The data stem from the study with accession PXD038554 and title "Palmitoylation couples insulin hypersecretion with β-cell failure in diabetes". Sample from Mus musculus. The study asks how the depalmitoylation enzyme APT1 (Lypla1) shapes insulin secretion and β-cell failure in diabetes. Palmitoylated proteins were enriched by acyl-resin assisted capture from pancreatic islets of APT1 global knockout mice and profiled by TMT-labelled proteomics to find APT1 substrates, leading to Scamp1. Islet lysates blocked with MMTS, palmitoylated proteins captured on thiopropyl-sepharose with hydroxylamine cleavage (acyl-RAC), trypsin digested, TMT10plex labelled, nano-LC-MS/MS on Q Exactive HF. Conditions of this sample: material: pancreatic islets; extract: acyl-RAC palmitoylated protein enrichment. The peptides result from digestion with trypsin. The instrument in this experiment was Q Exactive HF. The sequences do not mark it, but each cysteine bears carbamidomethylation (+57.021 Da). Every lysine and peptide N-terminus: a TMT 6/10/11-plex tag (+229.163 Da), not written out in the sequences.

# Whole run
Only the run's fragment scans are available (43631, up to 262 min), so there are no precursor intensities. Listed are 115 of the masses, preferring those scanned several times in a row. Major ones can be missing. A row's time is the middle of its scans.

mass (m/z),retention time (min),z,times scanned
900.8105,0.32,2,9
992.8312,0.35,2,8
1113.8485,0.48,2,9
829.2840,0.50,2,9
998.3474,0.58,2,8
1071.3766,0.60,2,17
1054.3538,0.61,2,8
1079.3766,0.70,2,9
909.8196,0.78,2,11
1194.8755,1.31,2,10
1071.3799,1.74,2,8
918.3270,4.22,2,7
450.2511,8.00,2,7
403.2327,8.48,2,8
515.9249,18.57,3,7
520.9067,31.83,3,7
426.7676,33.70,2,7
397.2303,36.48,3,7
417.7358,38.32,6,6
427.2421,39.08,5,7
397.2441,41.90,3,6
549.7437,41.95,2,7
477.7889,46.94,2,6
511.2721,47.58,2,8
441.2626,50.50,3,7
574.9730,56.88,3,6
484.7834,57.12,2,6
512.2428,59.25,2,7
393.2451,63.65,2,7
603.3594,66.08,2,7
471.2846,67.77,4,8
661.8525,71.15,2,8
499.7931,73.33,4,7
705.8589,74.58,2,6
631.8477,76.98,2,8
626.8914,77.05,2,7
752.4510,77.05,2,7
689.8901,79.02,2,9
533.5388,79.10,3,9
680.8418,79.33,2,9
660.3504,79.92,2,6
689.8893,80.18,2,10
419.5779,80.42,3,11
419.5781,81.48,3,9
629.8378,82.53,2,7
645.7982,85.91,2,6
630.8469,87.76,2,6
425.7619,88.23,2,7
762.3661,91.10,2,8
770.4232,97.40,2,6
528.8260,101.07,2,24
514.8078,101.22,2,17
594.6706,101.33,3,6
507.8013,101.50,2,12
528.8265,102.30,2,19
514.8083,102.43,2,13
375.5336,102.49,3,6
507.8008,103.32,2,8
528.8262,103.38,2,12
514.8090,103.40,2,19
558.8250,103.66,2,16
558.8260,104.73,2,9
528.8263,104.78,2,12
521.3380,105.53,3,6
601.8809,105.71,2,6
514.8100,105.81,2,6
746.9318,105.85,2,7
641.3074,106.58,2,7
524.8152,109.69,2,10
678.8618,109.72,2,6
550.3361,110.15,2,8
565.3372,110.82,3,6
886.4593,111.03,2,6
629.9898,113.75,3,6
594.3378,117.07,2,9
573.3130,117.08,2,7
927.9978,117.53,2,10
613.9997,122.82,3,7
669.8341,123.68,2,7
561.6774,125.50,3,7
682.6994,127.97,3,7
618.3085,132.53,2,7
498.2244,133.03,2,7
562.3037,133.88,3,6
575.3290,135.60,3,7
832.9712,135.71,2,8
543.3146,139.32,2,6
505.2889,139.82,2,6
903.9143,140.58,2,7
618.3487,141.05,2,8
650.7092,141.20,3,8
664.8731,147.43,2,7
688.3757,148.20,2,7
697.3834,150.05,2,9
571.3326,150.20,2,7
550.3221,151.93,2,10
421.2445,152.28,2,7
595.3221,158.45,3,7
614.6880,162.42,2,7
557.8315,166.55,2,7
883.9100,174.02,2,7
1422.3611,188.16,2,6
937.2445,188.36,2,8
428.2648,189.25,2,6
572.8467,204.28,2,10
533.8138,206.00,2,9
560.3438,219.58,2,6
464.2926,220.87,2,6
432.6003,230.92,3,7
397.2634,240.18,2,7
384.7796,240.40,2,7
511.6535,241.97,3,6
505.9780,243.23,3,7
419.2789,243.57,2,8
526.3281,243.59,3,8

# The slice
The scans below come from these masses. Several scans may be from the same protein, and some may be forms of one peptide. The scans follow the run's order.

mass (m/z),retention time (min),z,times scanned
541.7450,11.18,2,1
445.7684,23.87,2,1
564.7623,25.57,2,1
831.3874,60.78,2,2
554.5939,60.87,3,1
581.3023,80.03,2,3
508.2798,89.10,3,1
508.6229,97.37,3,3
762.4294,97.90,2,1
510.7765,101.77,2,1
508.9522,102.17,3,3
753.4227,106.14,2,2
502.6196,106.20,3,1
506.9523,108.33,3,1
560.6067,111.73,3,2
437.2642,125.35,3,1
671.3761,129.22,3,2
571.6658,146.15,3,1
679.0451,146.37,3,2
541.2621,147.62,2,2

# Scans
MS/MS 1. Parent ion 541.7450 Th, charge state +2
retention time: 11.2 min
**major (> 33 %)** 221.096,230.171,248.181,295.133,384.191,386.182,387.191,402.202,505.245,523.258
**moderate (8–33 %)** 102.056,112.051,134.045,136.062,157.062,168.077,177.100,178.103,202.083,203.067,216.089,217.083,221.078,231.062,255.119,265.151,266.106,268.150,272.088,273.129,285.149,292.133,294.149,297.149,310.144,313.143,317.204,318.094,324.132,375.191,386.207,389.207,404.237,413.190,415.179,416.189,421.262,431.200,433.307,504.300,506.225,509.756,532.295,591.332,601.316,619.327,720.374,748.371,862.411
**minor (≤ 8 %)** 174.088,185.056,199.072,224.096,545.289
Rank 1: SSQSENSD
Posterior probability: 90%
Close rivals: none found
Interpreted peaks: 134.045 -> y1, 221.078 -> y2, 317.204 -> b1, 404.237 -> b2, 532.295 -> b3, 619.327 -> b4, 748.371 -> b5, 862.411 -> b6, 203.067 -> y2-H2O, 318.094 -> y3-NH3, 601.316 -> b4-H2O, 504.300 -> a3, 591.332 -> a4, 720.374 -> a5, 102.056 -> imm E, 230.171 -> tag ion

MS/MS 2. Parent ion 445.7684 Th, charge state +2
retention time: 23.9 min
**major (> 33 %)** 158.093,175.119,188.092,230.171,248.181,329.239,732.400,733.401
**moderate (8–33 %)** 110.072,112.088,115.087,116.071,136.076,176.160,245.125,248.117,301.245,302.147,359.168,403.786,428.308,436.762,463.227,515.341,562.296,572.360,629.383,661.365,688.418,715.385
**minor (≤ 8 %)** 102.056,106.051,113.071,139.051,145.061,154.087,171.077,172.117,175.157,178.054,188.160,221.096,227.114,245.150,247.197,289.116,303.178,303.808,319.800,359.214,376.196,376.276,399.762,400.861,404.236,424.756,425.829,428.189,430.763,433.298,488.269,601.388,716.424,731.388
Rank 1: VVSGGSR
Posterior probability: 99%
Close rivals: none found
Interpreted peaks: 175.119 -> y1, 376.196 -> y4, 463.227 -> y5, 562.296 -> y6, 329.239 -> b1, 428.308 -> b2, 515.341 -> b3, 572.360 -> b4, 629.383 -> b5, 158.093 -> y1-NH3, 245.125 -> y2-NH3, 302.147 -> y3-NH3, 359.168 -> y4-NH3, 301.245 -> a1, 601.388 -> a5, 436.762 -> precursor-H2O++, 289.116 -> internal-SGGS, 112.088 -> imm R-NH3, 230.171 -> tag ion

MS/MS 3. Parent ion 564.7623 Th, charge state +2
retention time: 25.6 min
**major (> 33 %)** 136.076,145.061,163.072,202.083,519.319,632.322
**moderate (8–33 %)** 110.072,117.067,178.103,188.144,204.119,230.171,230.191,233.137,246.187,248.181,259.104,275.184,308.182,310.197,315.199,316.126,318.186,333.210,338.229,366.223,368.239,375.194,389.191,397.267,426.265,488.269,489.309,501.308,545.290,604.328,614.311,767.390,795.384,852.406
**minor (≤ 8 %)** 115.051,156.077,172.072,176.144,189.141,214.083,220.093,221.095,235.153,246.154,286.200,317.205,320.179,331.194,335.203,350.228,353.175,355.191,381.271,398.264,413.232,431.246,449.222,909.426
Rank 1: GGSGGSYGGGGS
Posterior probability: 99%
Close rivals: none found
Interpreted peaks: 163.072 -> y2, 220.093 -> y3, 431.246 -> b3, 488.269 -> b4, 545.290 -> b5, 632.322 -> b6, 795.384 -> b7, 852.406 -> b8, 909.426 -> b9, 145.061 -> y2-H2O, 202.083 -> y3-H2O, 259.104 -> y4-H2O, 316.126 -> y5-H2O, 413.232 -> b3-H2O, 614.311 -> b6-H2O, 604.328 -> a6, 767.390 -> a7, 115.051 -> internal-GG, 172.072 -> internal-GGG, 136.076 -> imm Y, 230.171 -> tag ion

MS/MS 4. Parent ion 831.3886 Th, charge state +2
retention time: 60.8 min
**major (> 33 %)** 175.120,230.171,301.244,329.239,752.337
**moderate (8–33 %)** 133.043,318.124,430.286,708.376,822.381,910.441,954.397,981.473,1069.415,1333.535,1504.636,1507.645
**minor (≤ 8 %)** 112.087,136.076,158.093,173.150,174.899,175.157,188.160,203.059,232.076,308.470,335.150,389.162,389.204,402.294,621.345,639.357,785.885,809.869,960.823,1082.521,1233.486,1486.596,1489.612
Rank 1: VTYDSDATSSACR
Posterior probability: 99%
Close rivals: none found
Interpreted peaks: 175.120 -> y1, 335.150 -> y2, 752.337 -> y7, 954.397 -> y9, 1069.415 -> y10, 1333.535 -> y12, 329.239 -> b1, 430.286 -> b2, 708.376 -> b4, 910.441 -> b6, 981.473 -> b7, 1082.521 -> b8, 158.093 -> y1-NH3, 318.124 -> y2-NH3, 389.162 -> y3-NH3, 301.244 -> a1, 402.294 -> a2, 822.381 -> precursor-H2O++, 232.076 -> internal-AC, 112.087 -> imm R-NH3, 133.043 -> imm C(cam), 136.076 -> imm Y, 230.171 -> tag ion

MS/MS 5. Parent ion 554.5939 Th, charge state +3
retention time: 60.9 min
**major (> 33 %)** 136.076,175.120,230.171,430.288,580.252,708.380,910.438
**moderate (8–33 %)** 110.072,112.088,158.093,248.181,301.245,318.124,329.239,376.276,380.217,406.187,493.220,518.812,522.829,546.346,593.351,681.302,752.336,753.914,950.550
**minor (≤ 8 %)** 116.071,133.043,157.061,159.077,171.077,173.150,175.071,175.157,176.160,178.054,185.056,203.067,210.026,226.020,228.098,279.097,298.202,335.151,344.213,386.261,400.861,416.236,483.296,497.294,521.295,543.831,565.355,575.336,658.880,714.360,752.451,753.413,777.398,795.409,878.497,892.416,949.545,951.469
Same neutral mass as scan 4, in a different charge state and at about the same time. The peaks in common include scan 4's b1, b2, b4, b6, y1, y2 and y7.
Rank 1: VTYDSDATSSACR
Posterior probability: 99%
Close rivals: none found
Interpreted peaks: 175.120 -> y1, 335.151 -> y2, 406.187 -> y3, 493.220 -> y4, 580.252 -> y5, 681.302 -> y6, 752.336 -> y7, 329.239 -> b1, 430.288 -> b2, 593.351 -> b3, 708.380 -> b4, 795.409 -> b5, 910.438 -> b6, 158.093 -> y1-NH3, 318.124 -> y2-NH3, 575.336 -> b3-H2O, 777.398 -> b5-H2O, 301.245 -> a1, 565.355 -> a3, 157.061 -> internal-SS-H2O, 159.077 -> internal-SA, 175.071 -> internal-SS, 185.056 -> internal-DS-H2O, 203.067 -> internal-DS, 279.097 -> internal-YD, 112.088 -> imm R-NH3, 133.043 -> imm C(cam), 136.076 -> imm Y, 230.171 -> tag ion

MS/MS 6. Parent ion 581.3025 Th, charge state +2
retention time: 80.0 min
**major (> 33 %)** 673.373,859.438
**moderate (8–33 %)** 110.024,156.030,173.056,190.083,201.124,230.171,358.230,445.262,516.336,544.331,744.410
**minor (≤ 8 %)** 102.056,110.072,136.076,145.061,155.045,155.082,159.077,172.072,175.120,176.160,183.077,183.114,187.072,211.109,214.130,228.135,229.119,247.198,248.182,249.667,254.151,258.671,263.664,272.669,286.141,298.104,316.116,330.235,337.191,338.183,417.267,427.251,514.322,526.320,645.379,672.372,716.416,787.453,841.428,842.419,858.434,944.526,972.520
Rank 1: QSVEADING
Posterior probability: 99%
Close rivals: none found
Interpreted peaks: 190.083 -> y2, 358.230 -> b1, 445.262 -> b2, 544.331 -> b3, 673.373 -> b4, 744.410 -> b5, 859.438 -> b6, 972.520 -> b7, 172.072 -> y2-H2O, 173.056 -> y2-NH3, 286.141 -> y3-NH3, 427.251 -> b2-H2O, 526.320 -> b3-H2O, 841.428 -> b6-H2O, 842.419 -> b6-NH3, 330.235 -> a1, 417.267 -> a2, 516.336 -> a3, 645.379 -> a4, 716.416 -> a5, 944.526 -> a7, 159.077 -> internal-AD-CO, 187.072 -> internal-AD, 201.124 -> internal-VE-CO, 211.109 -> internal-VE-H2O, 228.135 -> internal-IN, 229.119 -> internal-VE, 298.104 -> internal-EAD-H2O, 316.116 -> internal-EAD, 102.056 -> imm E, 230.171 -> tag ion

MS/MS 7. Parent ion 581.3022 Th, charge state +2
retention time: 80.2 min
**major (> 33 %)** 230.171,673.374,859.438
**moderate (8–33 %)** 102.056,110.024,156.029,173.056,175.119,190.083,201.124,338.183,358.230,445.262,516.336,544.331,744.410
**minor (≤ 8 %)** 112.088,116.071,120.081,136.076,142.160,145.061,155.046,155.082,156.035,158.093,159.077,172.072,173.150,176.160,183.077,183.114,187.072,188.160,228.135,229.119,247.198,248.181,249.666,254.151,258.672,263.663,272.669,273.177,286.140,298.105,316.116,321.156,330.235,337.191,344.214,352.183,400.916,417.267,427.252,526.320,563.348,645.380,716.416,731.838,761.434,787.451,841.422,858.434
Same precursor as scan 6 and at about the same time. The peaks in common include that scan's b1, b2, b3, b4, b5, b6 and y2.
Rank 1: QSVEADING
Posterior probability: 99%
Close rivals: none found
Interpreted peaks: 190.083 -> y2, 358.230 -> b1, 445.262 -> b2, 544.331 -> b3, 673.374 -> b4, 744.410 -> b5, 859.438 -> b6, 172.072 -> y2-H2O, 173.056 -> y2-NH3, 286.140 -> y3-NH3, 427.252 -> b2-H2O, 526.320 -> b3-H2O, 841.422 -> b6-H2O, 330.235 -> a1, 417.267 -> a2, 516.336 -> a3, 645.380 -> a4, 716.416 -> a5, 159.077 -> internal-AD-CO, 187.072 -> internal-AD, 201.124 -> internal-VE-CO, 228.135 -> internal-IN, 229.119 -> internal-VE, 298.105 -> internal-EAD-H2O, 316.116 -> internal-EAD, 102.056 -> imm E, 230.171 -> tag ion

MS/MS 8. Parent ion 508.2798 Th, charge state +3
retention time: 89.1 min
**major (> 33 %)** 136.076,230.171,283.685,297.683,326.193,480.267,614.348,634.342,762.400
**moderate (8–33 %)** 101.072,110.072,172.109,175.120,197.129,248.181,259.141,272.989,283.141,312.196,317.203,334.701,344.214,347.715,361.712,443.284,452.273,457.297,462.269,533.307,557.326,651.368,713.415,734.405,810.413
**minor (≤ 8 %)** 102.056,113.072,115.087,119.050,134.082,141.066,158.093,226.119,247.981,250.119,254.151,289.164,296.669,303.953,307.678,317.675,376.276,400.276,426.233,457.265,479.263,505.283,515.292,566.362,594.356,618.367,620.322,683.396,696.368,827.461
Rank 1: NVNGVNYASVTR
Posterior probability: 99%
Close rivals: none found
Interpreted peaks: 175.120 -> y1, 462.269 -> y4, 533.307 -> y5, 696.368 -> y6, 810.413 -> y7, 344.214 -> b1, 443.284 -> b2, 557.326 -> b3, 614.348 -> b4, 713.415 -> b5, 827.461 -> b6, 158.093 -> y1-NH3, 259.141 -> y2-NH3, 515.292 -> y5-H2O, 136.076 -> imm Y, 230.171 -> tag ion

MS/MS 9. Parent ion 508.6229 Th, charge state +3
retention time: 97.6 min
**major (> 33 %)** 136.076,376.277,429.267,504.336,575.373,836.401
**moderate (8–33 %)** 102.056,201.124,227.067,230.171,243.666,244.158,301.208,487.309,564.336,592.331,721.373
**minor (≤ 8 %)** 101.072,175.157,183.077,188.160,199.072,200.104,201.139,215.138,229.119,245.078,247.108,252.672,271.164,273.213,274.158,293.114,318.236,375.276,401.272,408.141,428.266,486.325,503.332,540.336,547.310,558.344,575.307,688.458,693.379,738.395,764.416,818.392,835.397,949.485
Rank 1: AQYEDIAQK
Posterior probability: 99%
Close rivals: none found
Interpreted peaks: 376.277 -> y1, 504.336 -> y2, 252.672 -> y2++, 575.373 -> y3, 688.458 -> y4, 301.208 -> b1, 429.267 -> b2, 592.331 -> b3, 721.373 -> b4, 836.401 -> b5, 949.485 -> b6, 486.325 -> y2-H2O, 487.309 -> y2-NH3, 244.158 -> y2-NH3++, 558.344 -> y3-NH3, 575.307 -> b3-NH3, 818.392 -> b5-H2O, 273.213 -> a1, 401.272 -> a2, 564.336 -> a3, 693.379 -> a4, 200.104 -> internal-AQ, 201.124 -> internal-DI-CO, 227.067 -> internal-ED-H2O, 229.119 -> internal-DI, 245.078 -> internal-ED, 293.114 -> internal-YE, 408.141 -> internal-YED, 101.072 -> imm Q, 102.056 -> imm E, 136.076 -> imm Y, 230.171 -> tag ion

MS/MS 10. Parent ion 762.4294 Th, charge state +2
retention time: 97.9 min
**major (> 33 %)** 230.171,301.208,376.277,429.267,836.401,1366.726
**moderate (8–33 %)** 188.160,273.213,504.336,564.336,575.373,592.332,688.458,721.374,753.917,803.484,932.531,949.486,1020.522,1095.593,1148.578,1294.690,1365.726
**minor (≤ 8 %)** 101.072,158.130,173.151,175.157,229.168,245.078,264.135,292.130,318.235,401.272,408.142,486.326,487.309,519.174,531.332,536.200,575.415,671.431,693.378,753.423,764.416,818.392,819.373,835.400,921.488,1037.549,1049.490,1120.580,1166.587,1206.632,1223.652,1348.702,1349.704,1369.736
The same neutral mass as scan 9, at another charge and at about the same time. The peaks in common include scan 9's b3, b4, b5, b6, y1, y2, y3 and y4.
Rank 1: AQYEDIAQK
Posterior probability: 99%
Close rivals: none found
Interpreted peaks: 376.277 -> y1, 504.336 -> y2, 575.373 -> y3, 688.458 -> y4, 803.484 -> y5, 932.531 -> y6, 1095.593 -> y7, 1223.652 -> y8, 301.208 -> b1, 429.267 -> b2, 592.332 -> b3, 721.374 -> b4, 836.401 -> b5, 949.486 -> b6, 1020.522 -> b7, 1148.578 -> b8, 486.326 -> y2-H2O, 487.309 -> y2-NH3, 671.431 -> y4-NH3, 1206.632 -> y8-NH3, 818.392 -> b5-H2O, 819.373 -> b5-NH3, 273.213 -> a1, 401.272 -> a2, 564.336 -> a3, 693.378 -> a4, 921.488 -> a6, 1120.580 -> a8, 753.423 -> precursor-H2O++, 753.917 -> precursor-NH3++, 245.078 -> internal-ED, 264.135 -> internal-QY-CO, 292.130 -> internal-QY, 408.142 -> internal-YED, 536.200 -> internal-QYED, 101.072 -> imm Q, 230.171 -> tag ion

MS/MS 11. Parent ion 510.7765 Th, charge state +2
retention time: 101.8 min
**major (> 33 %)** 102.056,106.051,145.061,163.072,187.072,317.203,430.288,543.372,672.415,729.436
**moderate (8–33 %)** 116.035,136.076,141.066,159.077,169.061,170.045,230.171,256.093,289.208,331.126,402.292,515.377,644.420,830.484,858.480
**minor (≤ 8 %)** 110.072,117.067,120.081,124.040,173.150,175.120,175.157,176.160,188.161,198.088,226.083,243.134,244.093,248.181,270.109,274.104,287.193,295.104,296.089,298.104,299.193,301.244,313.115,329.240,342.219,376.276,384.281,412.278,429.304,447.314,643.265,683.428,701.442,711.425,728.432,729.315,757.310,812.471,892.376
Rank 1: SLLEGEGS
Posterior probability: 99%
Close rivals: none found
Interpreted peaks: 106.051 -> y1, 163.072 -> y2, 317.203 -> b1, 430.288 -> b2, 543.372 -> b3, 672.415 -> b4, 729.436 -> b5, 858.480 -> b6, 145.061 -> y2-H2O, 274.104 -> y3-H2O, 331.126 -> y4-H2O, 412.278 -> b2-H2O, 711.425 -> b5-H2O, 289.208 -> a1, 402.292 -> a2, 515.377 -> a3, 644.420 -> a4, 701.442 -> a5, 830.484 -> a6, 159.077 -> internal-EG-CO, 169.061 -> internal-EG-H2O, 187.072 -> internal-EG, 226.083 -> internal-GEG-H2O, 243.134 -> internal-LE, 244.093 -> internal-GEG, 102.056 -> imm E, 230.171 -> tag ion

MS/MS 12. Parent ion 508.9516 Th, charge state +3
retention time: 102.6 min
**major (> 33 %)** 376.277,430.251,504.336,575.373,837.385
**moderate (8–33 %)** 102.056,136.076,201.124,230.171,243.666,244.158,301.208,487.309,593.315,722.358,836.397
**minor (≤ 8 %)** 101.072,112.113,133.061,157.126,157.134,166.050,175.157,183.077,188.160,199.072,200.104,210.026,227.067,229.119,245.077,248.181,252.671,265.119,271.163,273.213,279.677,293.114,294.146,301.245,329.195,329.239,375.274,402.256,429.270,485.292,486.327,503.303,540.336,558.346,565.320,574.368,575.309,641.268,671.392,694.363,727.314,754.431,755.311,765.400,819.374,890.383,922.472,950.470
Against scan 9, this peptide measures about 0.99 Da heavier. Shared peaks include scan 9's b1, y1, y2, y2++ and y3. Shifted by that mass: that scan's b2 to 430.251, b3 to 593.315, b4 to 722.358, b5 to 837.385, b6 to 950.470.
Rank 1: AQ(+0.98)YEDIAQK
Posterior probability: 99%
Close rivals: none found
Interpreted peaks: 376.277 -> y1, 504.336 -> y2, 252.671 -> y2++, 575.373 -> y3, 301.208 -> b1, 430.251 -> b2, 593.315 -> b3, 722.358 -> b4, 837.385 -> b5, 950.470 -> b6, 486.327 -> y2-H2O, 487.309 -> y2-NH3, 244.158 -> y2-NH3++, 558.346 -> y3-NH3, 279.677 -> y3-NH3++, 575.309 -> b3-H2O, 819.374 -> b5-H2O, 273.213 -> a1, 402.256 -> a2, 565.320 -> a3, 694.363 -> a4, 922.472 -> a6, 200.104 -> internal-AQ, 201.124 -> internal-DI-CO, 227.067 -> internal-ED-H2O, 229.119 -> internal-DI, 245.077 -> internal-ED, 265.119 -> internal-Q(+0.98)Y-CO, 293.114 -> internal-Q(+0.98)Y, 101.072 -> imm Q, 102.056 -> imm E, 136.076 -> imm Y, 230.171 -> tag ion

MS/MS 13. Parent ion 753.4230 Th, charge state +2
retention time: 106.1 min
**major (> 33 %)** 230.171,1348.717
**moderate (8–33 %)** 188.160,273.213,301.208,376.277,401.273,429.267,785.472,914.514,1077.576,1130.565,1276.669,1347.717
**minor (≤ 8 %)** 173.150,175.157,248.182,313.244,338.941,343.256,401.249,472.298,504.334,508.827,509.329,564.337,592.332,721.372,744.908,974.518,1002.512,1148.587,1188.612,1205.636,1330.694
Against scan 10, the neutral mass is about 18.01 Da lighter. Shared peaks include scan 10's b1, b2, b3, b4, y1 and y2. Moved by the same mass: scan 10's b7 to 1002.512, b8 to 1130.565, y5 to 785.472, y6 to 914.514, y7 to 1077.576.
Rank 1: AQYED(-18.01)IAQK
Posterior probability: 85%
Close rivals: none found
Interpreted peaks: 376.277 -> y1, 504.334 -> y2, 785.472 -> y5, 914.514 -> y6, 1077.576 -> y7, 1205.636 -> y8, 301.208 -> b1, 429.267 -> b2, 592.332 -> b3, 721.372 -> b4, 1002.512 -> b7, 1130.565 -> b8, 1188.612 -> y8-NH3, 273.213 -> a1, 401.273 -> a2, 564.337 -> a3, 974.518 -> a7, 744.908 -> precursor-NH3++, 230.171 -> tag ion

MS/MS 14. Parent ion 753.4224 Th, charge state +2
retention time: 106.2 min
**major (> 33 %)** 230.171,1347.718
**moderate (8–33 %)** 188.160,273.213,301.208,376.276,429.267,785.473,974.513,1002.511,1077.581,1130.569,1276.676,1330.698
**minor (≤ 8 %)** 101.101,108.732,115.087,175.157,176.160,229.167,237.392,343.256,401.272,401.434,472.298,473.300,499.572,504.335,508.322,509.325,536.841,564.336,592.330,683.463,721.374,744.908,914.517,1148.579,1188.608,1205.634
The same precursor as scan 13 and at about the same time. Recurring here: scan 13's b7, b8, y1, y2, y5, y6, y7 and y8.
Rank 1: AQYED(-18.01)IAQK
Posterior probability: 85%
Close rivals: none found
Interpreted peaks: 376.276 -> y1, 504.335 -> y2, 785.473 -> y5, 914.517 -> y6, 1077.581 -> y7, 1205.634 -> y8, 301.208 -> b1, 429.267 -> b2, 592.330 -> b3, 721.374 -> b4, 1002.511 -> b7, 1130.569 -> b8, 1188.608 -> y8-NH3, 273.213 -> a1, 401.272 -> a2, 564.336 -> a3, 974.513 -> a7, 744.908 -> precursor-NH3++, 230.171 -> tag ion

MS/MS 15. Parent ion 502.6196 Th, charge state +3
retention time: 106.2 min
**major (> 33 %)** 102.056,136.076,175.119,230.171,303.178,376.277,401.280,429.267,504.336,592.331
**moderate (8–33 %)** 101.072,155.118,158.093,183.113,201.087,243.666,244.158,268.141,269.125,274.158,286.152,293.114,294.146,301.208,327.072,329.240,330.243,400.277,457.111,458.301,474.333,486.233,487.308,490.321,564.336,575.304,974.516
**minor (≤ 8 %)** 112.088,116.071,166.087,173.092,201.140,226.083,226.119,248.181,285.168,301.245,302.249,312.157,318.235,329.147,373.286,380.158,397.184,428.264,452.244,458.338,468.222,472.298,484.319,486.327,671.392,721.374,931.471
The same neutral mass as scan 13, at another charge and at about the same time. Shared peaks include that scan's b1, b2, b3, b4, y1 and y2.
Rank 1: AQYED(-18.01)IAQK
Posterior probability: 85%
Close rivals: none found
Interpreted peaks: 376.277 -> y1, 504.336 -> y2, 301.208 -> b1, 429.267 -> b2, 592.331 -> b3, 721.374 -> b4, 931.471 -> b6, 486.327 -> y2-H2O, 487.308 -> y2-NH3, 244.158 -> y2-NH3++, 575.304 -> b3-NH3, 564.336 -> a3, 101.072 -> imm Q, 102.056 -> imm E, 136.076 -> imm Y, 230.171 -> tag ion

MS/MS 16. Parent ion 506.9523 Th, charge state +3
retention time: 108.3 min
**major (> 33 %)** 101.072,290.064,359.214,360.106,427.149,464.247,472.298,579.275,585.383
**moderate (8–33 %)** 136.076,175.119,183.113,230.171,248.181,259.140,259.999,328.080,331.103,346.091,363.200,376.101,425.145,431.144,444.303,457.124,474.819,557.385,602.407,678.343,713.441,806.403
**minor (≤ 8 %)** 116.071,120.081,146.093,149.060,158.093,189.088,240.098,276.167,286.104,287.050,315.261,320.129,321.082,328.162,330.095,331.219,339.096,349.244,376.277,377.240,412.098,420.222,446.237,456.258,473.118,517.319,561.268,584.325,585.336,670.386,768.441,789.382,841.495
Rank 1: ELLQQVDTSTR
Posterior probability: 99%
Close rivals: none found
Interpreted peaks: 175.119 -> y1, 276.167 -> y2, 363.200 -> y3, 464.247 -> y4, 579.275 -> y5, 678.343 -> y6, 806.403 -> y7, 359.214 -> b1, 472.298 -> b2, 585.383 -> b3, 713.441 -> b4, 841.495 -> b5, 158.093 -> y1-NH3, 259.140 -> y2-NH3, 446.237 -> y4-H2O, 561.268 -> y5-H2O, 789.382 -> y7-NH3, 331.219 -> a1, 444.303 -> a2, 557.385 -> a3, 189.088 -> internal-TS, 101.072 -> imm Q, 230.171 -> tag ion

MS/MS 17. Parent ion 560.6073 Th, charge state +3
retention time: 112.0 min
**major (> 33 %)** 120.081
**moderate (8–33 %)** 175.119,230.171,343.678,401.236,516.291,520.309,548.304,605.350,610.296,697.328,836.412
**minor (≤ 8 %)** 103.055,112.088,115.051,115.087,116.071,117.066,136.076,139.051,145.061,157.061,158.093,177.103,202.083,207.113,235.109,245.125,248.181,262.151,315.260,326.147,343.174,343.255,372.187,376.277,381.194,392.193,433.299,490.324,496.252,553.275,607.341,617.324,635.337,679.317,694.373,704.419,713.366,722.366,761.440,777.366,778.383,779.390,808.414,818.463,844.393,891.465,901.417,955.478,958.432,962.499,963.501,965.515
Rank 1: GGGFSSGGFSGGSFSR
Posterior probability: 99%
Close rivals: none found
Interpreted peaks: 175.119 -> y1, 262.151 -> y2, 496.252 -> y4, 553.275 -> y5, 610.296 -> y6, 697.328 -> y7, 844.393 -> y8, 901.417 -> y9, 958.432 -> y10, 401.236 -> b3, 548.304 -> b4, 635.337 -> b5, 722.366 -> b6, 779.390 -> b7, 836.412 -> b8, 158.093 -> y1-NH3, 245.125 -> y2-NH3, 392.193 -> y3-NH3, 679.317 -> y7-H2O, 617.324 -> b5-H2O, 520.309 -> a4, 607.341 -> a5, 694.373 -> a6, 808.414 -> a8, 115.051 -> internal-GG, 117.066 -> internal-SG-CO, 145.061 -> internal-SG, 202.083 -> internal-SGG, 207.113 -> internal-FS-CO, 235.109 -> internal-FS, 112.088 -> imm R-NH3, 120.081 -> imm F, 230.171 -> tag ion

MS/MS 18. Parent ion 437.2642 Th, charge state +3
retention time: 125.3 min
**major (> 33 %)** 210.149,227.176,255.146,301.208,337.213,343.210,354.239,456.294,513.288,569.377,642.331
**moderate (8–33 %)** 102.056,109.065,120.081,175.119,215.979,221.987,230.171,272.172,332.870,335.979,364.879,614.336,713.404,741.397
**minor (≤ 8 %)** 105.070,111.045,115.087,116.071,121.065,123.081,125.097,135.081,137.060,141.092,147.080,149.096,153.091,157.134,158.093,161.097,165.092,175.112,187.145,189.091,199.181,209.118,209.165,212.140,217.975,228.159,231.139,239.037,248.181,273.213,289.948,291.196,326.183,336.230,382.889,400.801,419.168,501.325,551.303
Rank 1: APDEVLLAPR
Posterior probability: 99%
Close rivals: none found
Interpreted peaks: 175.119 -> y1, 272.172 -> y2, 343.210 -> y3, 456.294 -> y4, 569.377 -> y5, 301.208 -> b1, 513.288 -> b3, 642.331 -> b4, 741.397 -> b5, 158.093 -> y1-NH3, 255.146 -> y2-NH3, 326.183 -> y3-NH3, 273.213 -> a1, 614.336 -> a4, 713.404 -> a5, 199.181 -> internal-LL-CO, 227.176 -> internal-LL, 102.056 -> imm E, 230.171 -> tag ion

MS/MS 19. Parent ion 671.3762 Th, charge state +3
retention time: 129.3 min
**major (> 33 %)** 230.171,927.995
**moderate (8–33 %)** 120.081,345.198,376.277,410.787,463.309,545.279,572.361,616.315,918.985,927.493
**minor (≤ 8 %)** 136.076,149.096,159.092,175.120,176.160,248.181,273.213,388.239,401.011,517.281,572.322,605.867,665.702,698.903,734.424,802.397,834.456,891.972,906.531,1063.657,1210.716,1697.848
Rank 1: DAEAWFNEKSK
Posterior probability: 99%
Close rivals: none found
Interpreted peaks: 376.277 -> y1, 463.309 -> y2, 410.787 -> y3++, 1063.657 -> y5, 1210.716 -> y6, 605.867 -> y6++, 698.903 -> y7++, 734.424 -> y8++, 834.456 -> y10++, 345.198 -> b1, 545.279 -> b3, 616.315 -> b4, 802.397 -> b5, 388.239 -> a2, 517.281 -> a3, 665.702 -> precursor-NH3+++, 120.081 -> imm F, 159.092 -> imm W, 230.171 -> tag ion

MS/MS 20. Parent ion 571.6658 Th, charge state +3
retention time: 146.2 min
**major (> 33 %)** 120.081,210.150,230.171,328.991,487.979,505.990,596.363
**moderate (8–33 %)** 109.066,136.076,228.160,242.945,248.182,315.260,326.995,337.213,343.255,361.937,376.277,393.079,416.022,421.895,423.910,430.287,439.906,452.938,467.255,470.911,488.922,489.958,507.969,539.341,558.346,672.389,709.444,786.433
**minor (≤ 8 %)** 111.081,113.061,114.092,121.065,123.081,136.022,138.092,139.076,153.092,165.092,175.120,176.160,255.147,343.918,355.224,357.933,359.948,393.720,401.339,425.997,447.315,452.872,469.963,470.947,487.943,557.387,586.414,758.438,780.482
Rank 1: LSQNNFALGYK
Posterior probability: 99%
Close rivals: none found
Interpreted peaks: 376.277 -> y1, 539.341 -> y2, 596.363 -> y3, 709.444 -> y4, 355.224 -> y4++, 780.482 -> y5, 343.255 -> b1, 430.287 -> b2, 558.346 -> b3, 672.389 -> b4, 786.433 -> b5, 315.260 -> a1, 758.438 -> a5, 120.081 -> imm F, 136.076 -> imm Y, 230.171 -> tag ion

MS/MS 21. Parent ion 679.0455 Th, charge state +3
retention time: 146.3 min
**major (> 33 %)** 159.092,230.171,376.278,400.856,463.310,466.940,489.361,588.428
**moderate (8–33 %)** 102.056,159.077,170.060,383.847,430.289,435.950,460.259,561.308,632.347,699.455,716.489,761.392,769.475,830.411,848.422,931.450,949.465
Rank 1: TETAESTPSWQVLK
Posterior probability: 99%
Close rivals: none found
Interpreted peaks: 376.278 -> y1, 489.361 -> y2, 588.428 -> y3, 716.489 -> y4, 460.259 -> b2, 561.308 -> b3, 632.347 -> b4, 761.392 -> b5, 848.422 -> b6, 949.465 -> b7, 699.455 -> y4-NH3, 830.411 -> b6-H2O, 931.450 -> b7-H2O, 102.056 -> imm E, 159.092 -> imm W, 230.171 -> tag ion

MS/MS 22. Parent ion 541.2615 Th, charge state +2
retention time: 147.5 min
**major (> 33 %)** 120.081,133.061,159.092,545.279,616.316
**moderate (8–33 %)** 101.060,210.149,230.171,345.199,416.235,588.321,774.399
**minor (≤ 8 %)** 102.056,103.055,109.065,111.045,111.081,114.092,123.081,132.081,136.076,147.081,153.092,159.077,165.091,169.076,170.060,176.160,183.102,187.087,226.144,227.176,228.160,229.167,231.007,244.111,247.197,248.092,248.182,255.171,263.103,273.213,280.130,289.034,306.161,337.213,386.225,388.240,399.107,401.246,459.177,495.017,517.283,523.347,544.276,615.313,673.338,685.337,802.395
Compared with scan 19, this peptide measures about 930.60 Da lighter. The peaks in common include that scan's b1, b3, b4 and b5. Shifted by that mass: scan 19's y5 to 133.061 (y1 here).
Rank 1: DAEAWFN
Posterior probability: 95%
Close rivals: none found
Interpreted peaks: 133.061 -> y1, 280.130 -> y2, 345.199 -> b1, 416.235 -> b2, 545.279 -> b3, 616.316 -> b4, 802.395 -> b5, 263.103 -> y2-NH3, 388.240 -> a2, 517.283 -> a3, 588.321 -> a4, 774.399 -> a5, 102.056 -> imm E, 120.081 -> imm F, 159.092 -> imm W, 230.171 -> tag ion

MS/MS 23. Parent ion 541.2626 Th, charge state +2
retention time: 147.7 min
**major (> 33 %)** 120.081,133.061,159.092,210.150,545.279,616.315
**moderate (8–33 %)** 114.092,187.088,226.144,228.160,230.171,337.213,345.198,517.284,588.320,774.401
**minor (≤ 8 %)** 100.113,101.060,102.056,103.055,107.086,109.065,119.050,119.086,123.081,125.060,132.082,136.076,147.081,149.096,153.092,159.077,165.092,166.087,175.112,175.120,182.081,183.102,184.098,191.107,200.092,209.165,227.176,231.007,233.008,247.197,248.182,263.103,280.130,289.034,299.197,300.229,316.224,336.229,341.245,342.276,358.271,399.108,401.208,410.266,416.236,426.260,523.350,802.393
The same precursor as scan 22 and at about the same time. The peaks in common include that scan's b1, b2, b3, b4, b5, y1 and y2.
Rank 1: DAEAWFN
Posterior probability: 95%
Close rivals: none found
Interpreted peaks: 133.061 -> y1, 280.130 -> y2, 345.198 -> b1, 416.236 -> b2, 545.279 -> b3, 616.315 -> b4, 802.393 -> b5, 263.103 -> y2-NH3, 517.284 -> a3, 588.320 -> a4, 774.401 -> a5, 102.056 -> imm E, 120.081 -> imm F, 159.092 -> imm W, 230.171 -> tag ion

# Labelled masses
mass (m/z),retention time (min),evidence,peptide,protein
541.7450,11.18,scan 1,SSQSENSD,-
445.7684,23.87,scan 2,VVSGGSR,-
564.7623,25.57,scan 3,GGSGGSYGGGGS,-
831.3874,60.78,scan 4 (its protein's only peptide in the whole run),VTYDSDATSSACR,Leprot (rests on one peptide)
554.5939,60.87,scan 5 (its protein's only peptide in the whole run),VTYDSDATSSACR,Leprot (rests on one peptide)
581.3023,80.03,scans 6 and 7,QSVEADING,-
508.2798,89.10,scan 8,NVNGVNYASVTR,Ctsz
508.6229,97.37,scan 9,AQYEDIAQK,-
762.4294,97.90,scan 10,AQYEDIAQK,-
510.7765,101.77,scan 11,SLLEGEGS,-
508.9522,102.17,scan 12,AQ(+0.98)YEDIAQK,-
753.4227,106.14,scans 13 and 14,AQYED(-18.01)IAQK,-
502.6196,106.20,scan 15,AQYED(-18.01)IAQK,-
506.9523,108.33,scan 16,ELLQQVDTSTR,-
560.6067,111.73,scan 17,GGGFSSGGFSGGSFSR,-
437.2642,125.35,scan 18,APDEVLLAPR,Slc35b2
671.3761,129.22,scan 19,DAEAWFNEKSK,-
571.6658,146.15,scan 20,LSQNNFALGYK,Vdac3
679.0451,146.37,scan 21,TETAESTPSWQVLK,Slc35b2
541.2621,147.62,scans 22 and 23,DAEAWFN,-

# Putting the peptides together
- Scans 18 and 21: 2 peptides of Adenosine 3'-phospho 5'-phosphosulfate transporter 1 (Slc35b2, Q91ZN5). These scans cover residues 88-111 of its 431 residues.